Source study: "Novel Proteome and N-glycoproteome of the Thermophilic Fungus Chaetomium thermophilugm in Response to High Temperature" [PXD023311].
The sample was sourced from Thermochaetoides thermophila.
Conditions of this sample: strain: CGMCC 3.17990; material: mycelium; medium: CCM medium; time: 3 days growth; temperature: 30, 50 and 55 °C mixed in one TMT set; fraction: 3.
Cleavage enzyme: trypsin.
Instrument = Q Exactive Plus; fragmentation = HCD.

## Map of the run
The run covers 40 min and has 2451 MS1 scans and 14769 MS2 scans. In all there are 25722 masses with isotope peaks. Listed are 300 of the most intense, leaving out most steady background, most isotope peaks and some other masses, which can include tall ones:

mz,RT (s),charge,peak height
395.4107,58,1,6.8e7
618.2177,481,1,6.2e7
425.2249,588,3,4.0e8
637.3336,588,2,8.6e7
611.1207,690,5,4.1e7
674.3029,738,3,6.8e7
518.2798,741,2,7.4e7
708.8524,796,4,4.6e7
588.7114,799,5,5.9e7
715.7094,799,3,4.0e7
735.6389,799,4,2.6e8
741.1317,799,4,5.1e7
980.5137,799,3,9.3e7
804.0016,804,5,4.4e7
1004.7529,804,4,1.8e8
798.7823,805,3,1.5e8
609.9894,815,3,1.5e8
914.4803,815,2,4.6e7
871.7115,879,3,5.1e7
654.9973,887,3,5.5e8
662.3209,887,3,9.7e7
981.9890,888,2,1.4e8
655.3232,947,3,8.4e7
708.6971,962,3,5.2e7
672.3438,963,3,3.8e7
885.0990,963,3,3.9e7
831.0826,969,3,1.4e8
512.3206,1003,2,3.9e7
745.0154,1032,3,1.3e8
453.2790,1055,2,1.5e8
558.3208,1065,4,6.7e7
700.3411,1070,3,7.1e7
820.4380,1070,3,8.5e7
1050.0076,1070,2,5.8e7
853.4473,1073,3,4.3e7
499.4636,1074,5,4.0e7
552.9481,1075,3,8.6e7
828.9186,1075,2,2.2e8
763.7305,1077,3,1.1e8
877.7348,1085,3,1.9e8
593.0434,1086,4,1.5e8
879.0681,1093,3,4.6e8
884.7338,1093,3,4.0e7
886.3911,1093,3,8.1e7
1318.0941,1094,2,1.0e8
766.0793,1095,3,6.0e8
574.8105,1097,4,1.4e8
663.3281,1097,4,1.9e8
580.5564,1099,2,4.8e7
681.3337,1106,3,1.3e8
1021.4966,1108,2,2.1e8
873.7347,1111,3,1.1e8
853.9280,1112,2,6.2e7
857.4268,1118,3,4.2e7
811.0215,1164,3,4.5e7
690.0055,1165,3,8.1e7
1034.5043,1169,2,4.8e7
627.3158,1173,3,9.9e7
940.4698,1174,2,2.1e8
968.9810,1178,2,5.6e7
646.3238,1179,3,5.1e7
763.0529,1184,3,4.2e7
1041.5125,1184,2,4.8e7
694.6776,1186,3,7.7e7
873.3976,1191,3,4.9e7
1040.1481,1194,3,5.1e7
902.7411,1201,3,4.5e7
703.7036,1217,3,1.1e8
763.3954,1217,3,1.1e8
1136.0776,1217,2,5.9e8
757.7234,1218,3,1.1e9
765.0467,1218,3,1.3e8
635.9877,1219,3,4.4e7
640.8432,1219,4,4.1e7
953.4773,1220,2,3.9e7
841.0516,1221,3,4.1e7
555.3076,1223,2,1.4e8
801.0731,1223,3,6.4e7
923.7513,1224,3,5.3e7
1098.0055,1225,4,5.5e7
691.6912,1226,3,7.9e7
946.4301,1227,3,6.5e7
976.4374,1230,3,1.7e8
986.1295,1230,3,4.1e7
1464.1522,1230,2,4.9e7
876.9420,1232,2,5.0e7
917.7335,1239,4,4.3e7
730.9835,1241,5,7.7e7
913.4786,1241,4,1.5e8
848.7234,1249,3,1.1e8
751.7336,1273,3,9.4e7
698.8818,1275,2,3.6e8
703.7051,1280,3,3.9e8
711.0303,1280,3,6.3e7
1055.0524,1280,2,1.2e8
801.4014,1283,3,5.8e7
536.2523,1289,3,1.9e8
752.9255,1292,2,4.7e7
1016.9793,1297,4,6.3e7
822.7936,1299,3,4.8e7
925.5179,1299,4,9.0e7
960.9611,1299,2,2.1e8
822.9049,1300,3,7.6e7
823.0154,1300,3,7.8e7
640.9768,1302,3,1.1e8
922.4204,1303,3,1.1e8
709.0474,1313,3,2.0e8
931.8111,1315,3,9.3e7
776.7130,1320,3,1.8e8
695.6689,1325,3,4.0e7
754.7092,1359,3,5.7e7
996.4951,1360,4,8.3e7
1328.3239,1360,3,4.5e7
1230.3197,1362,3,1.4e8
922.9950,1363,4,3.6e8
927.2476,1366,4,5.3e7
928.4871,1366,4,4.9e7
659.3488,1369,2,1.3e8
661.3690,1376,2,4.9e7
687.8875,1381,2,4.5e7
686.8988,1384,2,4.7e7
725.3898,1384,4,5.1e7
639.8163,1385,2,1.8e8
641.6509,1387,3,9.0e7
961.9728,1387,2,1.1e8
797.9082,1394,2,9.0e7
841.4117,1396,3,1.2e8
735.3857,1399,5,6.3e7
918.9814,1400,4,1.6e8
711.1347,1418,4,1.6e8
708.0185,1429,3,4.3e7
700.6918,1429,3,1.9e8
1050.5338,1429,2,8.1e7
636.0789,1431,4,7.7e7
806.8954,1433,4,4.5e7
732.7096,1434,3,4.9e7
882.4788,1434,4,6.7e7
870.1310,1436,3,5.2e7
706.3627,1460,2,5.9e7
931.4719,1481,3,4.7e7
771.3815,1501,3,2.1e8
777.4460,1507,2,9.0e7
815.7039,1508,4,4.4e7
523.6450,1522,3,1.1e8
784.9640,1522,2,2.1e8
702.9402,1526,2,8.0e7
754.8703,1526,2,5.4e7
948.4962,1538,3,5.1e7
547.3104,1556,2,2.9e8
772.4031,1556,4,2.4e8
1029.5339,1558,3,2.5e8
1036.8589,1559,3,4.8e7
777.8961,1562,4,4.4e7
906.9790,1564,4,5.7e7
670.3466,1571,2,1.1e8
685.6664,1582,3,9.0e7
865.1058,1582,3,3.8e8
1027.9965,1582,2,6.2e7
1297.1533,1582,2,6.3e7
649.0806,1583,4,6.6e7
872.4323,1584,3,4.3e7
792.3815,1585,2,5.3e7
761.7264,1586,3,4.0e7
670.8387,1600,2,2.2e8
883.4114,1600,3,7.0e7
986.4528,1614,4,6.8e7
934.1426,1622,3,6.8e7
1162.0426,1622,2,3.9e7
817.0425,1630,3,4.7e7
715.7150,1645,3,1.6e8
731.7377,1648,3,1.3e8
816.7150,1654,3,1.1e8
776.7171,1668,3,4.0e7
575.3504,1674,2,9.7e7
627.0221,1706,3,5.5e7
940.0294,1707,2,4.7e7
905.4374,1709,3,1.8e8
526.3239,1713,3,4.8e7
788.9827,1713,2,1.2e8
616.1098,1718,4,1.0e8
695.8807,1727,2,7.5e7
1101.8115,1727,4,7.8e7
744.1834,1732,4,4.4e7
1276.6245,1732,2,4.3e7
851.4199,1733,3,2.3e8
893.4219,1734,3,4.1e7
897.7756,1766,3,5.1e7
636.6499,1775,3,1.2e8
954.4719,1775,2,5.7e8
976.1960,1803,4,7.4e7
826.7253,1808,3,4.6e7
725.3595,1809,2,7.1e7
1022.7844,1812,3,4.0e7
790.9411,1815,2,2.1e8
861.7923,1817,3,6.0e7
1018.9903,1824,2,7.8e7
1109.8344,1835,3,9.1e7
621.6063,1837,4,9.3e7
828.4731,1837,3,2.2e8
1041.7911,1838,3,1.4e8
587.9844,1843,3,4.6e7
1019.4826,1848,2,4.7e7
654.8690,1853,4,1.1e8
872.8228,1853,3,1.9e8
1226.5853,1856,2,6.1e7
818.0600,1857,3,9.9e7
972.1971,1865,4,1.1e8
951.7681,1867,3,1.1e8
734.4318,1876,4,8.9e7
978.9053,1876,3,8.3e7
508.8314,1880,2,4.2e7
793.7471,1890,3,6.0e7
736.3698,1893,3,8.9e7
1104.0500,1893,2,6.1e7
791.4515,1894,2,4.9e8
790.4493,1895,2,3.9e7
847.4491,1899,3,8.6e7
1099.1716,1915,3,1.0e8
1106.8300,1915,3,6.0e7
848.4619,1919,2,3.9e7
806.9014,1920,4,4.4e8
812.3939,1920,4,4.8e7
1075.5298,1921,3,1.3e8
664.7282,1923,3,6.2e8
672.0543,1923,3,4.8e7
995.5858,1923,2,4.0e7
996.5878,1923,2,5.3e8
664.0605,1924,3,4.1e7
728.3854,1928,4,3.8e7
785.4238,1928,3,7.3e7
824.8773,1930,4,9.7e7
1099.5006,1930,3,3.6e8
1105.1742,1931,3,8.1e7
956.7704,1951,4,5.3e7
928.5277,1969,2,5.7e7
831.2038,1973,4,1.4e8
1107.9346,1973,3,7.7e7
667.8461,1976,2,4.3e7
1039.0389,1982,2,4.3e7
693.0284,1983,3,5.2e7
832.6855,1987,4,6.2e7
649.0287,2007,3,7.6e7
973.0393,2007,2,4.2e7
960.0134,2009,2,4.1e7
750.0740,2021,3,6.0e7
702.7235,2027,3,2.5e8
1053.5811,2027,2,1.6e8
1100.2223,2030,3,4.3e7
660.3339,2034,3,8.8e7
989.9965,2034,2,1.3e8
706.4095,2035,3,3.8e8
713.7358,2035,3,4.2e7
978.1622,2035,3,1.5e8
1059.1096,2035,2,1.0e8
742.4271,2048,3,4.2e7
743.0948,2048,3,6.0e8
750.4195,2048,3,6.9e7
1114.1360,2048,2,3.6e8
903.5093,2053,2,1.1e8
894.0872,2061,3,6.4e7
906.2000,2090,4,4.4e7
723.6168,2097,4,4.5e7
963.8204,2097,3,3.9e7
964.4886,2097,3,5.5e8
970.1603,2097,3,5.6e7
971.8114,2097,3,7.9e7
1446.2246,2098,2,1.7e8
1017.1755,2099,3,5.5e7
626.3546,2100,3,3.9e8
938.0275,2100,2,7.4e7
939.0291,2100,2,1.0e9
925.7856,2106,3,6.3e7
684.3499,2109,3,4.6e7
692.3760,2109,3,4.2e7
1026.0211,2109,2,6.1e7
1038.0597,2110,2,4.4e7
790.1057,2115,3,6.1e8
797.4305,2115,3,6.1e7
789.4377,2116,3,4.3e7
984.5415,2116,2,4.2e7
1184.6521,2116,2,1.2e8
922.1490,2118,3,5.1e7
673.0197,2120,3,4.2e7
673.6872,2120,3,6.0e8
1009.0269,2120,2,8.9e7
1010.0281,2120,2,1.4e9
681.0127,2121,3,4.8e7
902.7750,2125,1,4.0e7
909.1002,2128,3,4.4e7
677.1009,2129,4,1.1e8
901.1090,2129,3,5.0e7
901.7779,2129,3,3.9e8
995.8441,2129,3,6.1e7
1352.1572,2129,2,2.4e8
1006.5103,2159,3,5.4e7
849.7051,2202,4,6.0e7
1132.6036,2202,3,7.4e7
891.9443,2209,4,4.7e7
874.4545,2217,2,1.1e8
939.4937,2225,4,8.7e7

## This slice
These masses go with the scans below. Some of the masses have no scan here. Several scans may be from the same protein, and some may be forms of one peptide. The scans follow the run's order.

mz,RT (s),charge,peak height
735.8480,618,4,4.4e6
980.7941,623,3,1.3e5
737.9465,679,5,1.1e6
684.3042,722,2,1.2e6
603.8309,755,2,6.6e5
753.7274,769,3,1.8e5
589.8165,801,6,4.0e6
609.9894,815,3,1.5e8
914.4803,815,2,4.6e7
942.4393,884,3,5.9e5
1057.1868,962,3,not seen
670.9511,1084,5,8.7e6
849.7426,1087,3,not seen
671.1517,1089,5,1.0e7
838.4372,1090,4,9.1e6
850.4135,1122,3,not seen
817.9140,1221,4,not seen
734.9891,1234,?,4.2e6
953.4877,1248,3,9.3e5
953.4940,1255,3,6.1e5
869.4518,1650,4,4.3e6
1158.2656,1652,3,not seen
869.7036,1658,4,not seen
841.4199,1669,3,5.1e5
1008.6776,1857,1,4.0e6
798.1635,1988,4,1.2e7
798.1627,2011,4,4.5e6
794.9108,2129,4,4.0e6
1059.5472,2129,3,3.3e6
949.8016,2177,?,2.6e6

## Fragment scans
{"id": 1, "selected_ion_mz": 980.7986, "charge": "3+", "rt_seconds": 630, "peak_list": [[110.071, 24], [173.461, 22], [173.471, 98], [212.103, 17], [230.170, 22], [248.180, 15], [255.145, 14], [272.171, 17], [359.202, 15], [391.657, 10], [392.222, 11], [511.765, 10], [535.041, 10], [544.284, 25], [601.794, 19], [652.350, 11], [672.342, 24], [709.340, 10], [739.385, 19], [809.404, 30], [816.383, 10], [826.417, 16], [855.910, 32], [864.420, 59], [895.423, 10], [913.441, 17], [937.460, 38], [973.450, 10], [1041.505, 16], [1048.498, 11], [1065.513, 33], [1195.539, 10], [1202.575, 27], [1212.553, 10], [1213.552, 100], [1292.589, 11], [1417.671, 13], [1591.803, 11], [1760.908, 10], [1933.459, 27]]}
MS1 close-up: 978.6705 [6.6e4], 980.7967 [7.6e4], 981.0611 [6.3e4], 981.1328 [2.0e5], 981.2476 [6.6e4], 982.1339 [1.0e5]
Peptide: (tmt)-TGTYSSSQGDPNVSQHQQHQGQSPR
How sure: 99%
Protein: Putative WD repeat protein (CTHT_0047760, G0SAT9, Chaetomium thermophilum)
Fragment annotation: 110.07 (H immonium), 212.10 (internal PN), 230.17 (tag ion), 255.15 (y2-NH3), 272.17 (y2), 359.20 (y3), 544.28 (y5), 601.79 (y10++), 652.35 (b4), 672.34 (y6), 709.34 (y12++), 739.39 (b5), 809.40 (y7), 826.42 (b6), 855.91 (y15-NH3++), 864.42 (y15++), 913.44 (b7), 937.46 (y8), 1041.51 (b8), 1048.50 (y9-NH3), 1065.51 (y9), 1195.54 (b10-H2O), 1202.58 (y10), 1213.55 (b10), 1292.59 (b11-H2O), 1417.67 (y12)

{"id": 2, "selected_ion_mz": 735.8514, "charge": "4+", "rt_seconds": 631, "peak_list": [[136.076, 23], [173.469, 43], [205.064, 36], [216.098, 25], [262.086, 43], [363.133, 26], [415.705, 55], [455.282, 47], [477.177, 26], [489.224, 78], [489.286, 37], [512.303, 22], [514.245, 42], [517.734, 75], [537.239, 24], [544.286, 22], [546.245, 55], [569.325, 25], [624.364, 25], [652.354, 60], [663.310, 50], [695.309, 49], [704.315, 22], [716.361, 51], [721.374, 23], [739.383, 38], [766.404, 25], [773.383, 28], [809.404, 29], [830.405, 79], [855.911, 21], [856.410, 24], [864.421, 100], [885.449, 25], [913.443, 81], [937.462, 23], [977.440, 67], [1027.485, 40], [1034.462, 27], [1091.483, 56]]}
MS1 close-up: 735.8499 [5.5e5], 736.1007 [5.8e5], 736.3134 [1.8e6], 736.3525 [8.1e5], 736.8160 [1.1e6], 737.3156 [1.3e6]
The same neutral mass as scan 1, at another charge and at about the same time. Shared peaks include that scan's b4, b5, b7, y5, y7, y8 and y15++.
Peptide: (tmt)-TGTYSSSQGDPNVSQHQQHQGQSPR
How sure: 90%
Protein: Putative WD repeat protein (CTHT_0047760, G0SAT9, Chaetomium thermophilum)
Fragment annotation: 136.08 (Y immonium), 489.29 (b3), 544.29 (y5), 652.35 (b4), 721.37 (b5-H2O), 739.38 (b5), 809.40 (y7), 855.91 (y15-NH3++), 856.41 (y15-NH3++ isotope), 864.42 (y15++), 885.45 (a7), 913.44 (b7), 937.46 (y8)

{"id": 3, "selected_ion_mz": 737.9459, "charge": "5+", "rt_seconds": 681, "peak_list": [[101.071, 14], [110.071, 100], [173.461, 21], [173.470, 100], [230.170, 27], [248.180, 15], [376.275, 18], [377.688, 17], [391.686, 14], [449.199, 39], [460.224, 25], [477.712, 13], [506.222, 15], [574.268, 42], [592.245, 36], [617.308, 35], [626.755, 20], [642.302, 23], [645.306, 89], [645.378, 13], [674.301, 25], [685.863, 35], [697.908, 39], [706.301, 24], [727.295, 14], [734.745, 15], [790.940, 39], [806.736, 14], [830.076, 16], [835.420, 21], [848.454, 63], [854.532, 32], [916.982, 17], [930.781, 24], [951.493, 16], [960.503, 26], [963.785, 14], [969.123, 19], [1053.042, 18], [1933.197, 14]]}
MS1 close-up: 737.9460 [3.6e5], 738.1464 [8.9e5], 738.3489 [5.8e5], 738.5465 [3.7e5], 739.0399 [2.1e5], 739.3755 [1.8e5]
Peptide: (tmt)-NSTISSPSTQSNNSSDHNDQAQNHQSQDAK(tmt)
How sure: 60%
Protein: Mediator of RNA polymerase II transcription subunit 5 (MED5, G0SGD2, Chaetomium thermophilum), if the peptide is right
Fragment annotation: 101.07 (Q immonium), 110.07 (H immonium), 230.17 (tag ion), 376.28 (y1), 617.31 (y14+++), 645.38 (b4)

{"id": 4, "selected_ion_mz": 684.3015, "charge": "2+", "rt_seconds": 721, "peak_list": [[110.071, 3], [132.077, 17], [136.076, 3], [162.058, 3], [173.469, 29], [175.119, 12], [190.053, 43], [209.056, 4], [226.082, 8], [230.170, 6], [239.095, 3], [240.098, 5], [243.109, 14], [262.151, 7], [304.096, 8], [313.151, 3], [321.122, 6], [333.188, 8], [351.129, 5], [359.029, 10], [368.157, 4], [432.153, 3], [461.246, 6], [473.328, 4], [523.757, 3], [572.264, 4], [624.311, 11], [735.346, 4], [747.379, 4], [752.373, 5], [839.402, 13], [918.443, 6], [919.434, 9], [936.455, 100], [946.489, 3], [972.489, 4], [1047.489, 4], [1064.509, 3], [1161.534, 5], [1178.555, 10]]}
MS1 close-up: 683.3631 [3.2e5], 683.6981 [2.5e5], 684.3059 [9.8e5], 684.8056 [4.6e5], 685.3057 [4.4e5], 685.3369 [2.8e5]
Peptide: (ac)-M(ox)NQPSQYQASR
How sure: 99%
Protein: Putative WD repeat protein (CTHT_0047760, G0SAT9, Chaetomium thermophilum)
Fragment annotation: 136.08 (Y immonium), 162.06 (a1), 175.12 (y1), 190.05 (b1), 240.10 (b2-CH4SO), 243.11 (internal NQ), 262.15 (y2), 304.10 (b2), 313.15 (internal QPS), 333.19 (y3), 368.16 (b3-CH4SO), 432.15 (b3), 461.25 (y4), 523.76 (y9-H2O++), 624.31 (y5), 735.35 (y6-NH3), 752.37 (y6), 839.40 (y7), 918.44 (y8-H2O), 919.43 (y8-NH3), 936.46 (y8), 1047.49 (y9-NH3), 1064.51 (y9), 1161.53 (y10-NH3), 1178.56 (y10)

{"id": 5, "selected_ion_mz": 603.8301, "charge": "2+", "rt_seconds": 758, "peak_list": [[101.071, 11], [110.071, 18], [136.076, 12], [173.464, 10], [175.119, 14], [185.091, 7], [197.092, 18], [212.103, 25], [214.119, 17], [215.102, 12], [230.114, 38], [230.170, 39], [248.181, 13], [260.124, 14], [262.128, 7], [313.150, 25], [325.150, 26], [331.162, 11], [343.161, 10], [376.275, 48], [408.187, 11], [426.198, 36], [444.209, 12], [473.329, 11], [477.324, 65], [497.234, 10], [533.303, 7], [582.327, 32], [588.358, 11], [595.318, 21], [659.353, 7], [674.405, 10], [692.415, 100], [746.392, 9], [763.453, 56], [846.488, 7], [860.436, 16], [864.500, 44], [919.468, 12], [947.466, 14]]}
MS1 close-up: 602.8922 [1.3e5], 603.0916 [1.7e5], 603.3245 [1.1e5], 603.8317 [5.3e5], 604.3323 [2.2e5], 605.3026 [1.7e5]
Peptide: (ac)-ATQTASQTK(tmt)
How sure: 99%
Protein: Phenol 2-monooxygenase-like protein (CTHT_0016100, G0S261, Chaetomium thermophilum)
Fragment annotation: 101.07 (Q immonium), 197.09 (b2-H2O), 212.10 (internal TQ-H2O), 215.10 (b2), 230.11 (internal TQ), 230.17 (tag ion), 260.12 (internal TAS), 313.15 (internal TQT-H2O), 325.15 (b3-H2O), 331.16 (internal TQT), 343.16 (b3), 376.28 (y1), 426.20 (b4-H2O), 444.21 (b4), 477.32 (y2), 497.23 (b5-H2O), 588.36 (y3-NH3), 595.32 (precursor-NH3++), 674.41 (y4-H2O), 692.42 (y4), 763.45 (y5), 846.49 (y6-H2O), 864.50 (y6)

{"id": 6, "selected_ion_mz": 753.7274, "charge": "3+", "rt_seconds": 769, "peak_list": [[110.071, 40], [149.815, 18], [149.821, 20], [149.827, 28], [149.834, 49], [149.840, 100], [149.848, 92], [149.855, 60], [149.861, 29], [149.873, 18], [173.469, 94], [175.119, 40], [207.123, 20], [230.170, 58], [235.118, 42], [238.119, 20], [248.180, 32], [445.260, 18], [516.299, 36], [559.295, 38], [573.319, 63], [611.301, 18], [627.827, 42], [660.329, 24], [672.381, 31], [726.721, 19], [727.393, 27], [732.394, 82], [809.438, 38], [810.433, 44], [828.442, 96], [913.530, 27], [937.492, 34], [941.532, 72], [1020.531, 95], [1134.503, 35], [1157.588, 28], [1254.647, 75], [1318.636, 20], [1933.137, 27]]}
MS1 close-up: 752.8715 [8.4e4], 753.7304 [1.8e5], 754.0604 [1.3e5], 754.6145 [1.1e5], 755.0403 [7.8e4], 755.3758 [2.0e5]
Peptide: (tmt)-GGTAGPGTLPHM(ox)QHLQQQR
How sure: 99%
Protein: Uncharacterized protein (CTHT_0010920, G0S0R0, Chaetomium thermophilum)
Fragment annotation: 110.07 (H immonium), 175.12 (y1), 230.17 (tag ion), 445.26 (b3), 516.30 (b4), 559.30 (y4), 573.32 (b5), 611.30 (y9++), 672.38 (y5), 727.39 (b7), 732.39 (precursor-CH4SO+++), 809.44 (y6), 810.43 (b8-H2O), 828.44 (b8), 913.53 (a9), 937.49 (y7), 941.53 (b9), 1020.53 (y8-CH4SO), 1157.59 (y9-CH4SO), 1254.65 (y10-CH4SO), 1318.64 (y10)

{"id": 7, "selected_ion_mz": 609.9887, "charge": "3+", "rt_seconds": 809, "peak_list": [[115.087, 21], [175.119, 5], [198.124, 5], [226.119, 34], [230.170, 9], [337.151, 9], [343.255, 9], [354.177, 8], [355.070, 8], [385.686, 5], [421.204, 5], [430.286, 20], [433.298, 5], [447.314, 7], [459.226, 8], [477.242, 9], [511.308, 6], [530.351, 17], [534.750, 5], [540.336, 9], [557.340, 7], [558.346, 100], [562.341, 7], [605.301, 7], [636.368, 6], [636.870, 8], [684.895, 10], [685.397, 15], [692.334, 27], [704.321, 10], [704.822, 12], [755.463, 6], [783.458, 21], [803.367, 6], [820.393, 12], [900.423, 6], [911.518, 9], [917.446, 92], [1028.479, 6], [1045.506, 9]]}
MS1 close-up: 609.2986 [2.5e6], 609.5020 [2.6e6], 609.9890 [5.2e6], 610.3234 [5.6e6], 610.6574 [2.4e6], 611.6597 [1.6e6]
Peptide: (tmt)-LSQPQQPQSQSQSR
How sure: 99%
Protein: Uncharacterized protein (CTHT_0010920, G0S0R0, Chaetomium thermophilum)
Fragment annotation: 175.12 (y1), 198.12 (internal QP-CO), 226.12 (internal QP), 230.17 (tag ion), 343.26 (b1), 354.18 (internal QPQ), 430.29 (b2), 459.23 (y8++), 477.24 (y4), 530.35 (a3), 540.34 (b3-H2O), 558.35 (b3), 605.30 (y5), 692.33 (y6), 755.46 (a5), 783.46 (b5), 803.37 (y7-NH3), 820.39 (y7), 900.42 (y8-NH3), 911.52 (b6), 917.45 (y8), 1028.48 (y9-NH3), 1045.51 (y9)

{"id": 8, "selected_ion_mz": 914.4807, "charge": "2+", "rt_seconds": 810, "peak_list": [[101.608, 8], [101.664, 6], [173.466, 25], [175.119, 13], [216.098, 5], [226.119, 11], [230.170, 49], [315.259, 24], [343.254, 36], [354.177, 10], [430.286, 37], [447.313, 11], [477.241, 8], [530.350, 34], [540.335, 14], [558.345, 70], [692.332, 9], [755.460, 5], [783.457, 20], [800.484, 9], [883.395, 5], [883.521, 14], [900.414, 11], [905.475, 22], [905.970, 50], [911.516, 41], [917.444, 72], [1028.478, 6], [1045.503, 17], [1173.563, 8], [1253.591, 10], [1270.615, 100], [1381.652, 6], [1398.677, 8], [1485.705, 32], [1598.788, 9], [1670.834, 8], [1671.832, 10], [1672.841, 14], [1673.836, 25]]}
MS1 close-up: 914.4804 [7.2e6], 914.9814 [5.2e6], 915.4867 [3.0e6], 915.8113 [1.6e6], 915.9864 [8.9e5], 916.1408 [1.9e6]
The same neutral mass as scan 7, at another charge and at about the same time. Recurring here: that scan's b3, b5, b6, y1, y4, y6, y8 and y9.
Peptide: (tmt)-LSQPQQPQSQSQSR
How sure: 99%
Protein: Uncharacterized protein (CTHT_0010920, G0S0R0, Chaetomium thermophilum)
Fragment annotation: 175.12 (y1), 216.10 (internal SQ), 226.12 (internal QP), 230.17 (tag ion), 315.26 (a1), 343.25 (b1), 354.18 (internal QPQ), 430.29 (b2), 477.24 (y4), 530.35 (a3), 540.34 (b3-H2O), 558.35 (b3), 692.33 (y6), 755.46 (a5), 783.46 (b5), 883.52 (a6), 900.41 (y8-NH3), 905.48 (precursor-H2O++), 905.97 (precursor-NH3++), 911.52 (b6), 917.44 (y8), 1028.48 (y9-NH3), 1045.50 (y9), 1173.56 (y10), 1253.59 (y11-NH3), 1270.62 (y11), 1381.65 (y12-NH3), 1398.68 (y12), 1485.71 (y13)

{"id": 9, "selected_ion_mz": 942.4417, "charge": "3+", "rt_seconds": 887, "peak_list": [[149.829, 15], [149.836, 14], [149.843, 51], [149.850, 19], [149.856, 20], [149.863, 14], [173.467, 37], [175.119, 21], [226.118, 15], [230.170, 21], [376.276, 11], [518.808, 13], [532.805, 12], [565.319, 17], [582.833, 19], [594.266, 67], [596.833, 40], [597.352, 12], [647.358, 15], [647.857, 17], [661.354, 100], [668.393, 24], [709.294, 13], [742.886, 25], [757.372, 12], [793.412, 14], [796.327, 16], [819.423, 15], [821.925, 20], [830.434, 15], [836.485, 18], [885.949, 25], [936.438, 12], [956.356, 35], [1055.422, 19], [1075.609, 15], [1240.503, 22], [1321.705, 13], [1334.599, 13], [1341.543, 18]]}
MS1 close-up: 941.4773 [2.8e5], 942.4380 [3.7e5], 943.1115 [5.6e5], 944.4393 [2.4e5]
Peptide: (tmt)-K(tmt)ESSSSQEYTGQVC(cam)SN(deam)C(cam)GTTR
How sure: 99%
Protein: Putative transcription factor (CTHT_0034490, G0S6D1, Chaetomium thermophilum)
Fragment annotation: 175.12 (y1), 230.17 (tag ion), 532.81 (b6++), 594.27 (y5), 596.83 (b7++), 661.35 (b8++), 709.29 (y6), 742.89 (b9++), 793.41 (b10++), 796.33 (y7), 821.93 (b11++), 885.95 (b12++), 936.44 (precursor-H2O+++), 956.36 (y8), 1055.42 (y9), 1240.50 (y11), 1321.71 (b8), 1341.54 (y12)

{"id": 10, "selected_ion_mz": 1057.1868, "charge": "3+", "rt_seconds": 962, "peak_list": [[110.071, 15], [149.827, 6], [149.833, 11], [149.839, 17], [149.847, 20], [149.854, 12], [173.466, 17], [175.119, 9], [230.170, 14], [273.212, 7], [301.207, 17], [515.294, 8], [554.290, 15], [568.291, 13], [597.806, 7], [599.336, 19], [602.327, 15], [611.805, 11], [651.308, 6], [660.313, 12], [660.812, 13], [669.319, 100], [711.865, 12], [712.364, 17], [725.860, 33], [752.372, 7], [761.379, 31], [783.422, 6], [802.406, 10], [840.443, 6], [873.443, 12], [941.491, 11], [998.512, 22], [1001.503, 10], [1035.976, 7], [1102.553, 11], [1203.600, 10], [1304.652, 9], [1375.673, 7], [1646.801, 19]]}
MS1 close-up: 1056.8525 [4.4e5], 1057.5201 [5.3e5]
Peptide: (tmt)-APSNPSGTGHSDLAPSSATTTQAAESPATAR with an M+2 precursor
How sure: 99%
Protein: Uncharacterized protein (CTHT_0037240, G0S7W6, Chaetomium thermophilum)
Fragment annotation: 110.07 (H immonium), 175.12 (y1), 230.17 (tag ion), 273.21 (a1), 301.21 (b1), 515.29 (y5), 568.29 (b10++), 599.34 (b4), 602.33 (y6), 611.81 (b11++), 660.31 (b12-H2O++), 660.81 (b12-H2O++ isotope), 669.32 (b12++), 725.86 (b13++), 752.37 (b14-H2O++), 761.38 (b14++), 783.42 (b6), 802.41 (y8), 840.44 (b7), 873.44 (y9), 941.49 (b8), 998.51 (b9), 1001.50 (y10), 1102.55 (y11), 1203.60 (y12), 1304.65 (y13), 1375.67 (y14), 1646.80 (y17)

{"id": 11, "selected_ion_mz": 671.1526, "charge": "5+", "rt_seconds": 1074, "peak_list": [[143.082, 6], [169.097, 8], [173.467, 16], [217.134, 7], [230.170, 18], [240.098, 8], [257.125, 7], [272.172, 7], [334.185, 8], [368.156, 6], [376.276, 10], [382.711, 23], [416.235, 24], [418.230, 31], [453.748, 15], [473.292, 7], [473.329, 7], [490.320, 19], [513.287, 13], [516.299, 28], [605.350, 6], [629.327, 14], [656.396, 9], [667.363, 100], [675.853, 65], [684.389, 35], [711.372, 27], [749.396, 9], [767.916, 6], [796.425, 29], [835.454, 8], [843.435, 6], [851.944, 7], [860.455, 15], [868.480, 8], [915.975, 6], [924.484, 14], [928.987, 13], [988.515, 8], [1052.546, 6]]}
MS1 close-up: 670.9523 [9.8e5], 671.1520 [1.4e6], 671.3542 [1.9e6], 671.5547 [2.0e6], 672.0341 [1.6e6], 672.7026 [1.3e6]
Peptide: (tmt)-DAPPGPAAAAAQQQQQGLAPPREEHN(deam)GGK(tmt) with an M+1 precursor
How sure: 90%
Protein: Calcium/calmodulin dependent protein kinase-like protein (CTHT_0016150, G0S266, Chaetomium thermophilum)
Fragment annotation: 143.08 (internal AA), 169.10 (internal AP), 230.17 (tag ion), 257.13 (internal QQ), 376.28 (y1), 416.24 (b2), 473.29 (y3-NH3), 490.32 (y3), 513.29 (b3), 605.35 (y4), 667.36 (b5), 675.85 (y10++), 711.37 (y11++), 767.92 (y12++), 796.43 (y13++), 835.45 (b7), 851.94 (y14-NH3++), 860.46 (y14++), 915.98 (y15-NH3++), 924.48 (y15++), 988.52 (y16++), 1052.55 (y17++)

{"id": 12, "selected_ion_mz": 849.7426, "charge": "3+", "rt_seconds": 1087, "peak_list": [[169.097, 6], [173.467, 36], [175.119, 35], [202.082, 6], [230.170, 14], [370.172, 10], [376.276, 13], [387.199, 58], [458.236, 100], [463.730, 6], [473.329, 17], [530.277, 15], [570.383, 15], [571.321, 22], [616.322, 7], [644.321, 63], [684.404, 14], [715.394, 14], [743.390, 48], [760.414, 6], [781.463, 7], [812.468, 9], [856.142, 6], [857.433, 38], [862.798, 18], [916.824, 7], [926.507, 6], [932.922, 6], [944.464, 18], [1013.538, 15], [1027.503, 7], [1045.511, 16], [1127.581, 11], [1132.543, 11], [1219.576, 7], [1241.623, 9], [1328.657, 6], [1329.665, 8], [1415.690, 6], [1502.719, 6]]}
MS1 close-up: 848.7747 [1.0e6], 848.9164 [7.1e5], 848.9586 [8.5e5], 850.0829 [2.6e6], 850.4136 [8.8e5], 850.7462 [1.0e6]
Peptide: (tmt)-DNANVNSTSSSNNSNQLIAPDR
How sure: 90%
Protein: Cell division control protein (CTHT_0042820, G0SAM6, Chaetomium thermophilum)
Fragment annotation: 169.10 (internal AP), 175.12 (y1), 202.08 (internal NS), 230.17 (tag ion), 370.17 (y3-NH3), 387.20 (y3), 458.24 (y4), 530.28 (b3), 571.32 (y5), 616.32 (a4), 644.32 (b4), 684.40 (y6), 715.39 (a5), 743.39 (b5), 812.47 (y7), 857.43 (b6), 926.51 (y8), 944.46 (b7), 1013.54 (y9), 1027.50 (b8-H2O), 1045.51 (b8), 1127.58 (y10), 1132.54 (b9), 1219.58 (b10), 1241.62 (y11), 1328.66 (y12), 1329.67 (y12 isotope), 1415.69 (y13), 1502.72 (y14)

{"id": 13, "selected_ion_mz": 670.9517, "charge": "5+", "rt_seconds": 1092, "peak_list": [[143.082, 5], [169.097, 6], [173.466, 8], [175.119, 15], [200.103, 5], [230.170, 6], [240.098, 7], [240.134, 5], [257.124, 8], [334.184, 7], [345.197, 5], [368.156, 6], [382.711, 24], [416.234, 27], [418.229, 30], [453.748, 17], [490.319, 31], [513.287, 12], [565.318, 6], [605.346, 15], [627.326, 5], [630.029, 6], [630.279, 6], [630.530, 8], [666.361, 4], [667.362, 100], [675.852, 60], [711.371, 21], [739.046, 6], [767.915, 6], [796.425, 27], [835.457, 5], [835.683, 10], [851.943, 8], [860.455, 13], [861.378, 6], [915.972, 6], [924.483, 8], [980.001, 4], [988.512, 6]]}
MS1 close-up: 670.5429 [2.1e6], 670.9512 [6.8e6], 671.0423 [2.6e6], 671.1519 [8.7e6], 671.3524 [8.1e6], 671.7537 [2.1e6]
Peptide: (tmt)-DAPPGPAAAAAQQQQQGLAPPREEHN(deam)GGK(tmt)
How sure: 99%
Protein: Calcium/calmodulin dependent protein kinase-like protein (CTHT_0016150, G0S266, Chaetomium thermophilum)
Fragment annotation: 143.08 (internal AA), 169.10 (internal AP), 200.10 (internal AQ), 230.17 (tag ion), 240.13 (internal PAA), 257.12 (internal QQ), 345.20 (b1), 416.23 (b2), 490.32 (y3), 513.29 (b3), 605.35 (y4), 627.33 (y9++), 667.36 (b5), 675.85 (y10++), 711.37 (y11++), 767.92 (y12++), 796.43 (y13++), 835.46 (b7), 851.94 (y14-NH3++), 860.46 (y14++), 915.97 (y15-NH3++), 924.48 (y15++), 980.00 (y16-NH3++), 988.51 (y16++)

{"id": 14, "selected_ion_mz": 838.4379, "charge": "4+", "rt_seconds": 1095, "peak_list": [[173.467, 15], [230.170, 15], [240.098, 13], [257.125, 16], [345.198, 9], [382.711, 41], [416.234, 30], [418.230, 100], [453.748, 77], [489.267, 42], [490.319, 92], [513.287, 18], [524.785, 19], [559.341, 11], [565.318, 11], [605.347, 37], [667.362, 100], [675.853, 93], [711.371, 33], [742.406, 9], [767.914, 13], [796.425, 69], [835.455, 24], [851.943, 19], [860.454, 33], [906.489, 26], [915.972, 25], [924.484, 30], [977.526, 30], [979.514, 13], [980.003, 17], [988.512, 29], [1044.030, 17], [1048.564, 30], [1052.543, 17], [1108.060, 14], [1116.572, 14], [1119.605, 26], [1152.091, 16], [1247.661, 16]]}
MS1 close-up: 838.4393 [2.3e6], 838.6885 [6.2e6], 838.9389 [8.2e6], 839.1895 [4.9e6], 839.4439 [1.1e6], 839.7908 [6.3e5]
The same neutral mass as scan 13, in a different charge state and at about the same time. Recurring here: that scan's y4, y10++, y11++, y12++, y13++, y14++, y15++ and y16++.
Peptide: (tmt)-DAPPGPAAAAAQQQQQGLAPPREEHN(deam)GGK(tmt)
How sure: 99%
Protein: Calcium/calmodulin dependent protein kinase-like protein (CTHT_0016150, G0S266, Chaetomium thermophilum)
Fragment annotation: 230.17 (tag ion), 257.13 (internal QQ), 345.20 (b1), 416.23 (b2), 490.32 (y3), 513.29 (b3), 605.35 (y4), 667.36 (b5), 675.85 (y10++), 711.37 (y11++), 742.41 (y5), 767.91 (y12++), 796.43 (y13++), 835.46 (b7), 851.94 (y14-NH3++), 860.45 (y14++), 906.49 (b8), 915.97 (y15-NH3++), 924.48 (y15++), 977.53 (b9), 979.51 (y16-H2O++), 980.00 (y16-NH3++), 988.51 (y16++), 1044.03 (y17-NH3++), 1048.56 (b10), 1052.54 (y17++), 1108.06 (y18-NH3++), 1116.57 (y18++), 1119.61 (b11), 1152.09 (y19++), 1247.66 (b12)

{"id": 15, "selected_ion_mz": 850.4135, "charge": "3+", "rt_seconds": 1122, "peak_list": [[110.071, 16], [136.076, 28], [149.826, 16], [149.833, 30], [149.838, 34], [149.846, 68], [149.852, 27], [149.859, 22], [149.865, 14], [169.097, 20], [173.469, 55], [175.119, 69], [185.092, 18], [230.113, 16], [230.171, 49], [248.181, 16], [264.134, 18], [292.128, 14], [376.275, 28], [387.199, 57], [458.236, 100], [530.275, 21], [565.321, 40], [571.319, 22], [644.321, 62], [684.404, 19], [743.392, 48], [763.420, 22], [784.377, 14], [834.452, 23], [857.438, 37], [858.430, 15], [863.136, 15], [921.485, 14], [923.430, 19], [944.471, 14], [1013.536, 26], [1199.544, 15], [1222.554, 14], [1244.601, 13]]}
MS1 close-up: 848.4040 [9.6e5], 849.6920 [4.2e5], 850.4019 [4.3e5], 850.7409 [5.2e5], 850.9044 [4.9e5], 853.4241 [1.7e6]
Peptide: (tmt)-DNANVNSTSSSNNSNQLIAPDR with an M+2 precursor
How sure: 80%
Alternative assignments: (tmt)-DNANVNSTSSSNN(deam)SNQLIAPDR with an M+1 precursor (prob. 10%); (tmt)-DNANVNSTSSSN(deam)NSNQLIAPDR with an M+1 precursor (prob. 5%)
Protein: Cell division control protein (CTHT_0042820, G0SAM6, Chaetomium thermophilum)
Fragment annotation for the first candidate: 169.10 (internal AP), 175.12 (y1), 230.17 (tag ion), 387.20 (y3), 458.24 (y4), 530.28 (b3), 571.32 (y5), 644.32 (b4), 684.40 (y6), 743.39 (b5), 857.44 (b6), 944.47 (b7), 1013.54 (y9)

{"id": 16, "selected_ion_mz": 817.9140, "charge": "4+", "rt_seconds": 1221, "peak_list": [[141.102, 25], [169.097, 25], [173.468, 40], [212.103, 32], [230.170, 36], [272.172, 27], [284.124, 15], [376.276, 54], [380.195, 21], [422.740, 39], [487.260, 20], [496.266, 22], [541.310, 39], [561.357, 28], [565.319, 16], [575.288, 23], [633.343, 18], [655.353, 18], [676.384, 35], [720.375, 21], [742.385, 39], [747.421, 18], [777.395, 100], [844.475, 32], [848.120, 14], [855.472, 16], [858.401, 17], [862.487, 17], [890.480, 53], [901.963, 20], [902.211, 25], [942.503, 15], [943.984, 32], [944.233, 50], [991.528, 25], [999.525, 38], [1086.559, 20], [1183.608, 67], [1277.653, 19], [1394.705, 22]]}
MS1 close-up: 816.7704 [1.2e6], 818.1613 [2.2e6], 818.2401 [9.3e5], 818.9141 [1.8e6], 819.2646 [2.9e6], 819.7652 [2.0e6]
Peptide: no peptide assigned

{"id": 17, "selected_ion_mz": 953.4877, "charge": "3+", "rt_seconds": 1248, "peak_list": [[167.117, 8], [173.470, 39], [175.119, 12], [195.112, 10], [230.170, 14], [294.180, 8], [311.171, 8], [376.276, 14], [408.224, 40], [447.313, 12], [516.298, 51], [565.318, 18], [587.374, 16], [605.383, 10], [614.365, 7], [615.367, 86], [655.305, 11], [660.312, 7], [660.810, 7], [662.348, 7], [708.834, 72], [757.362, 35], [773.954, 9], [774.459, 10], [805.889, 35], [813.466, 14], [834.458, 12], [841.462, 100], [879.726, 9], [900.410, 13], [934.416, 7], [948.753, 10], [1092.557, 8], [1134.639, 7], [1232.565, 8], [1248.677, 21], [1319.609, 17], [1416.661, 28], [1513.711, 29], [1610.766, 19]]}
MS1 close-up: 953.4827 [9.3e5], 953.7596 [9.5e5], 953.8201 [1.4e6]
Peptide: (tmt)-SAQVPEPPVNPPPPSQSEETTSTPR
How sure: 90%
Protein: Uncharacterized protein (CTHT_0061420, G0SFB1, Chaetomium thermophilum)
Fragment annotation: 167.12 (internal PP-CO), 175.12 (y1), 195.11 (internal PP), 230.17 (tag ion), 294.18 (internal PPV), 311.17 (internal PVN), 408.22 (internal PPVN), 516.30 (b3), 587.37 (a4), 615.37 (b4), 660.31 (y12++), 660.81 (y12++ isotope), 662.35 (y6), 708.83 (y13++), 757.36 (y14++), 805.89 (y15++), 813.47 (a6), 841.46 (b6), 1134.64 (b9), 1248.68 (b10), 1319.61 (y12), 1416.66 (y13), 1513.71 (y14), 1610.77 (y15)

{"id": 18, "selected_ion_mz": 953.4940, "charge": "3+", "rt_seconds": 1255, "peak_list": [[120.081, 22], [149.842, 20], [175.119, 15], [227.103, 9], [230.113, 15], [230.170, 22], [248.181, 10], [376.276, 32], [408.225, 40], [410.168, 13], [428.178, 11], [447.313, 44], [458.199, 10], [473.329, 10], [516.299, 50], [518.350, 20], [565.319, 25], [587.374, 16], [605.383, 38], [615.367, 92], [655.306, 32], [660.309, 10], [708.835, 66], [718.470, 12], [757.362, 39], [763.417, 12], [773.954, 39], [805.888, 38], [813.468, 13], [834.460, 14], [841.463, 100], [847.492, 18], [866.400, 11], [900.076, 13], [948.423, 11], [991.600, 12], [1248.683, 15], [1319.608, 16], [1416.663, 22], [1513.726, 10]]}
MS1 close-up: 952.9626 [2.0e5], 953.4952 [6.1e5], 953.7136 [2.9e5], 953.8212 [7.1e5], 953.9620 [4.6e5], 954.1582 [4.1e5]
Same precursor as scan 17 and at about the same time. Recurring here: scan 17's y1, y12, y12++, y13, y13++, y14, y14++ and y15++.
Peptide: (tmt)-SAQVPEPPVNPPPPSQSEETTSTPR
How sure: 90%
Protein: Uncharacterized protein (CTHT_0061420, G0SFB1, Chaetomium thermophilum)
Fragment annotation: 175.12 (y1), 227.10 (internal PE), 230.17 (tag ion), 408.23 (internal PPVN), 516.30 (b3), 587.37 (a4), 615.37 (b4), 660.31 (y12++), 708.84 (y13++), 757.36 (y14++), 805.89 (y15++), 813.47 (a6), 841.46 (b6), 1248.68 (b10), 1319.61 (y12), 1416.66 (y13), 1513.73 (y14)

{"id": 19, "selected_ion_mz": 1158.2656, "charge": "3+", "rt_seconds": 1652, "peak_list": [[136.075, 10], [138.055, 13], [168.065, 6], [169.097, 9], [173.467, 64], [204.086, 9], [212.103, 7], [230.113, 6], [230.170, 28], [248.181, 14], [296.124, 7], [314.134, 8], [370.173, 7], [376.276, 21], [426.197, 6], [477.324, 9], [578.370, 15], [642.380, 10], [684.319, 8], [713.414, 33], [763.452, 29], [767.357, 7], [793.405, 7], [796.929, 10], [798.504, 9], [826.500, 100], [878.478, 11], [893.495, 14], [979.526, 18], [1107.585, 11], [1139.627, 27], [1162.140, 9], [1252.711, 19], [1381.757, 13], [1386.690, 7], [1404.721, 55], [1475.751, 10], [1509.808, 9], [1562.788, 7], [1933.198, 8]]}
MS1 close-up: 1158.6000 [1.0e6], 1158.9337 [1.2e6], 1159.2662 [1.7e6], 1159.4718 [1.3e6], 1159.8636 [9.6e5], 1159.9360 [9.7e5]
Peptide: (tmt)-VGQQALPSEIEQTATQSAPAEQTDGQTTK(tmt)
How sure: 99%
Protein: Uncharacterized protein (CTHT_0027360, G0S742, Chaetomium thermophilum)
Fragment annotation: 169.10 (internal AP), 212.10 (internal QT-H2O), 230.11 (internal QT), 230.17 (tag ion), 296.12 (internal PSE-H2O), 314.13 (internal PSE), 376.28 (y1), 426.20 (internal PAEQ), 477.32 (y2), 578.37 (y3), 642.38 (b4), 684.32 (internal PSEIEQ), 713.41 (b5), 763.45 (y5), 798.50 (a6), 826.50 (b6), 878.48 (y6), 979.53 (y7), 1107.59 (y8), 1139.63 (b9), 1252.71 (b10), 1381.76 (b11), 1404.72 (y11), 1475.75 (y12), 1509.81 (b12), 1562.79 (y13)

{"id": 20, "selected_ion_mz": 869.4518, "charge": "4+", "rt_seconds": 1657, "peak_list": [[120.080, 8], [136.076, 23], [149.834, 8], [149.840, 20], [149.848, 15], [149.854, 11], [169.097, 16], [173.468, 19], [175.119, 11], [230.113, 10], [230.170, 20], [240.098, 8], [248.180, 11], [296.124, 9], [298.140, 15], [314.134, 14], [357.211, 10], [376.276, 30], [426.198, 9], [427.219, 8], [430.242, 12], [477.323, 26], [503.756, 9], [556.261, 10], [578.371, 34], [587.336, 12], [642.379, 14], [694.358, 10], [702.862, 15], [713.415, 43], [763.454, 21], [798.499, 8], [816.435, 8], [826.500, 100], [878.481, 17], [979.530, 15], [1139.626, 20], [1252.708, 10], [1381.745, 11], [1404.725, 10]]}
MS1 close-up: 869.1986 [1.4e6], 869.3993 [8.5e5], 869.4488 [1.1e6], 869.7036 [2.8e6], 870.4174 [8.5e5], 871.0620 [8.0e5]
Peptide: (tmt)-VGQQALPSEIEQTATQSAPAEQTDGQTTK(tmt) with an M+2 precursor
How sure: 85%
Protein: Uncharacterized protein (CTHT_0027360, G0S742, Chaetomium thermophilum)
Fragment annotation: 169.10 (internal AP), 230.11 (internal QT), 230.17 (tag ion), 296.12 (internal PSE-H2O), 298.14 (internal PAE), 314.13 (internal PSE), 376.28 (y1), 426.20 (internal PAEQ), 427.22 (internal LPSE), 477.32 (y2), 556.26 (internal PSEIE), 578.37 (y3), 642.38 (b4), 702.86 (y11++), 713.42 (b5), 763.45 (y5), 798.50 (a6), 826.50 (b6), 878.48 (y6), 979.53 (y7), 1139.63 (b9), 1252.71 (b10), 1381.75 (b11), 1404.73 (y11)

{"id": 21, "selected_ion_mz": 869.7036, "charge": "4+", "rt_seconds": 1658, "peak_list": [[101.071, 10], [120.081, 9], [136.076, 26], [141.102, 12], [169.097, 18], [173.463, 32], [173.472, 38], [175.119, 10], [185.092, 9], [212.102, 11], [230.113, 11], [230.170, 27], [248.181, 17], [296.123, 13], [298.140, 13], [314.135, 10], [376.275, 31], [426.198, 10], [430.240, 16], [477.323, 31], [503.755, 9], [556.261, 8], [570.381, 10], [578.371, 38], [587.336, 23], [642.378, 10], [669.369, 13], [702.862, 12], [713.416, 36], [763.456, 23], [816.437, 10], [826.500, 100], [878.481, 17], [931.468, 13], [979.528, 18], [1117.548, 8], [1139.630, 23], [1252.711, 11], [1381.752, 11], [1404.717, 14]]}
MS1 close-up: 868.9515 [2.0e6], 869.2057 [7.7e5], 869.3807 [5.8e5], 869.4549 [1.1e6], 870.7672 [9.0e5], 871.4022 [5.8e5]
Peptide: (tmt)-VGQQALPSEIEQTATQSAPAEQTDGQTTK(tmt) with an M+3 precursor
How sure: 85%
Protein: Uncharacterized protein (CTHT_0027360, G0S742, Chaetomium thermophilum)
Fragment annotation: 101.07 (Q immonium), 141.10 (internal AP-CO), 169.10 (internal AP), 185.09 (internal PS), 212.10 (internal QT-H2O), 230.11 (internal QT), 230.17 (tag ion), 296.12 (internal PSE-H2O), 298.14 (internal PAE), 314.14 (internal PSE), 376.28 (y1), 426.20 (internal PAEQ), 477.32 (y2), 556.26 (internal PSEIE), 578.37 (y3), 642.38 (b4), 702.86 (y11++), 713.42 (b5), 763.46 (y5), 826.50 (b6), 878.48 (y6), 979.53 (y7), 1139.63 (b9), 1252.71 (b10), 1381.75 (b11), 1404.72 (y11)

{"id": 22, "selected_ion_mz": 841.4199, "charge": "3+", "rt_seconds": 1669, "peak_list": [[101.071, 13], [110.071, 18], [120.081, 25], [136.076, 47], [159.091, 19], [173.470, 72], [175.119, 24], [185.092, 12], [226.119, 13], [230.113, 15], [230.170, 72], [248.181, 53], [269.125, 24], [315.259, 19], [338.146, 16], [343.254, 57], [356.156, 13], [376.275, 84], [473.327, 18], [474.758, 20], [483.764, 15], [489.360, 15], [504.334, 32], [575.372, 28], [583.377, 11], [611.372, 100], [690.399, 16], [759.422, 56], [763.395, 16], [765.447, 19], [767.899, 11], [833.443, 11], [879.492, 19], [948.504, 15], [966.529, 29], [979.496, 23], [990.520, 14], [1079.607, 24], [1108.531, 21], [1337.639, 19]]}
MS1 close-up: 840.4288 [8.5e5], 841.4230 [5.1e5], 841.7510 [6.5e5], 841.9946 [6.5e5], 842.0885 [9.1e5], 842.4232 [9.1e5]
Peptide: unidentified

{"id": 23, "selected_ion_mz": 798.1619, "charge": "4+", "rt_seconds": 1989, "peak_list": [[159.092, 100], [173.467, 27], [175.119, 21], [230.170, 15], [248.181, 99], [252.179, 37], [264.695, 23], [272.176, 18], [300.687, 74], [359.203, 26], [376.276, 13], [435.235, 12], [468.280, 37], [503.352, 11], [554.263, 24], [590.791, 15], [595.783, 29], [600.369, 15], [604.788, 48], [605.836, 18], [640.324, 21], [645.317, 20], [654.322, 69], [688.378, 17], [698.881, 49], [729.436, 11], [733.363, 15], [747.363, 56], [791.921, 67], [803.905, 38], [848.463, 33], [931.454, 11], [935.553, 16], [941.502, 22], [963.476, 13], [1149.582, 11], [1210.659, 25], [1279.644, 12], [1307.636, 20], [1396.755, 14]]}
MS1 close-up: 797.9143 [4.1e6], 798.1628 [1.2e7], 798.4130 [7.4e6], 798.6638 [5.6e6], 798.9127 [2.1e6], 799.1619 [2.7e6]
Peptide: (tmt)-SNGSGTM(ox)SDVVAGVEWVATQHLENVK(tmt)
How sure: 60%
Protein: Serine-type endopeptidase-like protein (CTHT_0008160, G0RZZ4, Chaetomium thermophilum), if the peptide is right
Fragment annotation: 159.09 (W immonium), 230.17 (tag ion), 376.28 (y1), 733.36 (b6), 1279.64 (y21++)

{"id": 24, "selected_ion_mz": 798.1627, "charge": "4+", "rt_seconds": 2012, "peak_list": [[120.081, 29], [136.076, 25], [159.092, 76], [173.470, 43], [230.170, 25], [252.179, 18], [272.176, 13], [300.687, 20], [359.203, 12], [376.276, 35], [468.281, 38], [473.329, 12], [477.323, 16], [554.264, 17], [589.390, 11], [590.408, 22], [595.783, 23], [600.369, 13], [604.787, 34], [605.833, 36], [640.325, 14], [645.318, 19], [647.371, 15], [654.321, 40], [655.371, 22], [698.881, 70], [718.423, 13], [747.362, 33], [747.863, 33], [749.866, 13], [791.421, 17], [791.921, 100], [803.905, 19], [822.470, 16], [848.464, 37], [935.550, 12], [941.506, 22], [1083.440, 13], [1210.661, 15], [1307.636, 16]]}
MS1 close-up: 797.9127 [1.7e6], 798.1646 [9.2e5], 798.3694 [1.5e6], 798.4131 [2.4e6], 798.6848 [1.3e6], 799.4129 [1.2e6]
Peptide: (tmt)-SNGSGTM(ox)SDVVAGVEWVATQHLENVK(tmt)
How sure: 60%
Alternative assignments: (tmt)-HMTAPAMPYAPTSDALSRHEYGVTK(tmt) (prob. 15%)
Protein: Serine-type endopeptidase-like protein (CTHT_0008160, G0RZZ4, Chaetomium thermophilum), if the peptide is right
Fragment annotation for the first candidate: 159.09 (W immonium), 230.17 (tag ion), 376.28 (y1), 589.39 (y3), 718.42 (y4)

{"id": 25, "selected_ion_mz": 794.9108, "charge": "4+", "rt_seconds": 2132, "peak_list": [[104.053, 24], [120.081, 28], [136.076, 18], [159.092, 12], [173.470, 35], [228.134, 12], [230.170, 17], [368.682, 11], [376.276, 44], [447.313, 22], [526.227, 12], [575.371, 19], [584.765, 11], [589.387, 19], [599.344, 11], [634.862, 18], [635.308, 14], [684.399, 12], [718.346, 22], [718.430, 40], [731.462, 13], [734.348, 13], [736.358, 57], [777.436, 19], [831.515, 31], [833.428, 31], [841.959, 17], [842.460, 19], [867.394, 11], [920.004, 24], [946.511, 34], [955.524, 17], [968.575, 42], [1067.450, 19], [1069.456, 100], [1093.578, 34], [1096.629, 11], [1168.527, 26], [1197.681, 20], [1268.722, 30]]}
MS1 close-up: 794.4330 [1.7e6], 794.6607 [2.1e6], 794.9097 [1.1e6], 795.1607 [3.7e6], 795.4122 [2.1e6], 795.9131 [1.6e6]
Peptide: (tmt)-SN(deam)GSGTMSDVVAGVEWVATQHLENVK(tmt) with an M+2 precursor
How sure: 90%
Protein: Serine-type endopeptidase-like protein (CTHT_0008160, G0RZZ4, Chaetomium thermophilum)
Fragment annotation: 104.05 (M immonium), 159.09 (W immonium), 228.13 (internal VAG), 230.17 (tag ion), 376.28 (y1), 589.39 (y3), 599.34 (y8++), 634.86 (y9++), 684.40 (y10++), 718.43 (y4), 734.35 (b6), 777.44 (y11++), 831.52 (y5), 841.96 (y12++), 842.46 (y12++ isotope), 920.00 (y14++), 946.51 (y15-H2O++), 955.52 (y15++), 968.58 (y6), 1067.45 (b9), 1096.63 (y7), 1197.68 (y8), 1268.72 (y9)

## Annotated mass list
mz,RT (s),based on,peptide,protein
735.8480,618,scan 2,(tmt)-TGTYSSSQGDPNVSQHQQHQGQSPR,Putative WD repeat protein (G0SAT9)
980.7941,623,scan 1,(tmt)-TGTYSSSQGDPNVSQHQQHQGQSPR,Putative WD repeat protein (G0SAT9)
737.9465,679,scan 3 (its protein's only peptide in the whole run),(tmt)-NSTISSPSTQSNNSSDHNDQAQNHQSQDAK(tmt) (uncertain),"MED5, if the peptide is right (rests on one peptide)"
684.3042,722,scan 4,(ac)-M(ox)NQPSQYQASR,Putative WD repeat protein (G0SAT9)
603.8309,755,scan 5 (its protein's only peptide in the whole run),(ac)-ATQTASQTK(tmt),Phenol 2-monooxygenase-like protein (G0S261) (rests on one peptide)
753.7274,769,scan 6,(tmt)-GGTAGPGTLPHM(ox)QHLQQQR,Uncharacterized protein (G0S0R0)
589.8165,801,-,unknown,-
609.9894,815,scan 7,(tmt)-LSQPQQPQSQSQSR,Uncharacterized protein (G0S0R0)
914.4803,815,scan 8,(tmt)-LSQPQQPQSQSQSR,Uncharacterized protein (G0S0R0)
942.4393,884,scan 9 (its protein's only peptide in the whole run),(tmt)-K(tmt)ESSSSQEYTGQVC(cam)SN(deam)C(cam)GTTR,Putative transcription factor (G0S6D1) (rests on one peptide)
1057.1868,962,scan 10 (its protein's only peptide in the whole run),(tmt)-APSNPSGTGHSDLAPSSATTTQAAESPATAR with an M+2 precursor,Uncharacterized protein (G0S7W6) (rests on one peptide)
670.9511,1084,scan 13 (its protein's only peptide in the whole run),(tmt)-DAPPGPAAAAAQQQQQGLAPPREEHN(deam)GGK(tmt),Calcium/calmodulin dependent protein kinase-like protein (G0S266) (rests on one peptide)
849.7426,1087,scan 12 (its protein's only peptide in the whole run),(tmt)-DNANVNSTSSSNNSNQLIAPDR,Cell division control protein (G0SAM6) (rests on one peptide)
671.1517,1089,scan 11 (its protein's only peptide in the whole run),(tmt)-DAPPGPAAAAAQQQQQGLAPPREEHN(deam)GGK(tmt) with an M+1 precursor,Calcium/calmodulin dependent protein kinase-like protein (G0S266) (rests on one peptide)
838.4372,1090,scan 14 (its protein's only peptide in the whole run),(tmt)-DAPPGPAAAAAQQQQQGLAPPREEHN(deam)GGK(tmt),Calcium/calmodulin dependent protein kinase-like protein (G0S266) (rests on one peptide)
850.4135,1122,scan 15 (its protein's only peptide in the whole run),(tmt)-DNANVNSTSSSNNSNQLIAPDR with an M+2 precursor (uncertain),Cell division control protein (G0SAM6) (rests on one peptide)
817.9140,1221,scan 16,unknown,-
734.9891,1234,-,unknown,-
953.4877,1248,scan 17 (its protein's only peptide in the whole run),(tmt)-SAQVPEPPVNPPPPSQSEETTSTPR,Uncharacterized protein (G0SFB1) (rests on one peptide)
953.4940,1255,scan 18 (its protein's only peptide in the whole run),(tmt)-SAQVPEPPVNPPPPSQSEETTSTPR,Uncharacterized protein (G0SFB1) (rests on one peptide)
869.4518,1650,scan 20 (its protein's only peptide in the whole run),(tmt)-VGQQALPSEIEQTATQSAPAEQTDGQTTK(tmt) with an M+2 precursor,Uncharacterized protein (G0S742) (rests on one peptide)
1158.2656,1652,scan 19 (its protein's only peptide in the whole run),(tmt)-VGQQALPSEIEQTATQSAPAEQTDGQTTK(tmt),Uncharacterized protein (G0S742) (rests on one peptide)
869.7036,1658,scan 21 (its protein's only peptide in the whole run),(tmt)-VGQQALPSEIEQTATQSAPAEQTDGQTTK(tmt) with an M+3 precursor,Uncharacterized protein (G0S742) (rests on one peptide)
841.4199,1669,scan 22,unknown,-
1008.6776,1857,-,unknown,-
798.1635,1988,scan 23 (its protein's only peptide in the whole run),(tmt)-SNGSGTM(ox)SDVVAGVEWVATQHLENVK(tmt) (uncertain),"Serine-type endopeptidase-like protein (G0RZZ4), if the peptide is right (rests on one peptide)"
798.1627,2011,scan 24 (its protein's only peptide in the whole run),(tmt)-SNGSGTM(ox)SDVVAGVEWVATQHLENVK(tmt) (uncertain),"Serine-type endopeptidase-like protein (G0RZZ4), if the peptide is right (rests on one peptide)"
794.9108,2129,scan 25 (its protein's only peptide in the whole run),(tmt)-SN(deam)GSGTMSDVVAGVEWVATQHLENVK(tmt) with an M+2 precursor,Serine-type endopeptidase-like protein (G0RZZ4) (rests on one peptide)
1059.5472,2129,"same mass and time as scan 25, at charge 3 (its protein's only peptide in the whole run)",(tmt)-SN(deam)GSGTMSDVVAGVEWVATQHLENVK(tmt) with an M+2 precursor,Serine-type endopeptidase-like protein (G0RZZ4) (rests on one peptide)
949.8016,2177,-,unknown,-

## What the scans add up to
- Scans 1, 2 and 4: 2 peptides of Putative WD repeat protein (CTHT_0047760, G0SAT9, Chaetomium thermophilum). These scans cover residues 1-11 and 13-37 of its 617 residues.
- Scans 6, 7 and 8: 2 peptides of Uncharacterized protein (CTHT_0010920, G0S0R0, Chaetomium thermophilum). These scans cover residues 331-344 and 461-479 of its 533 residues.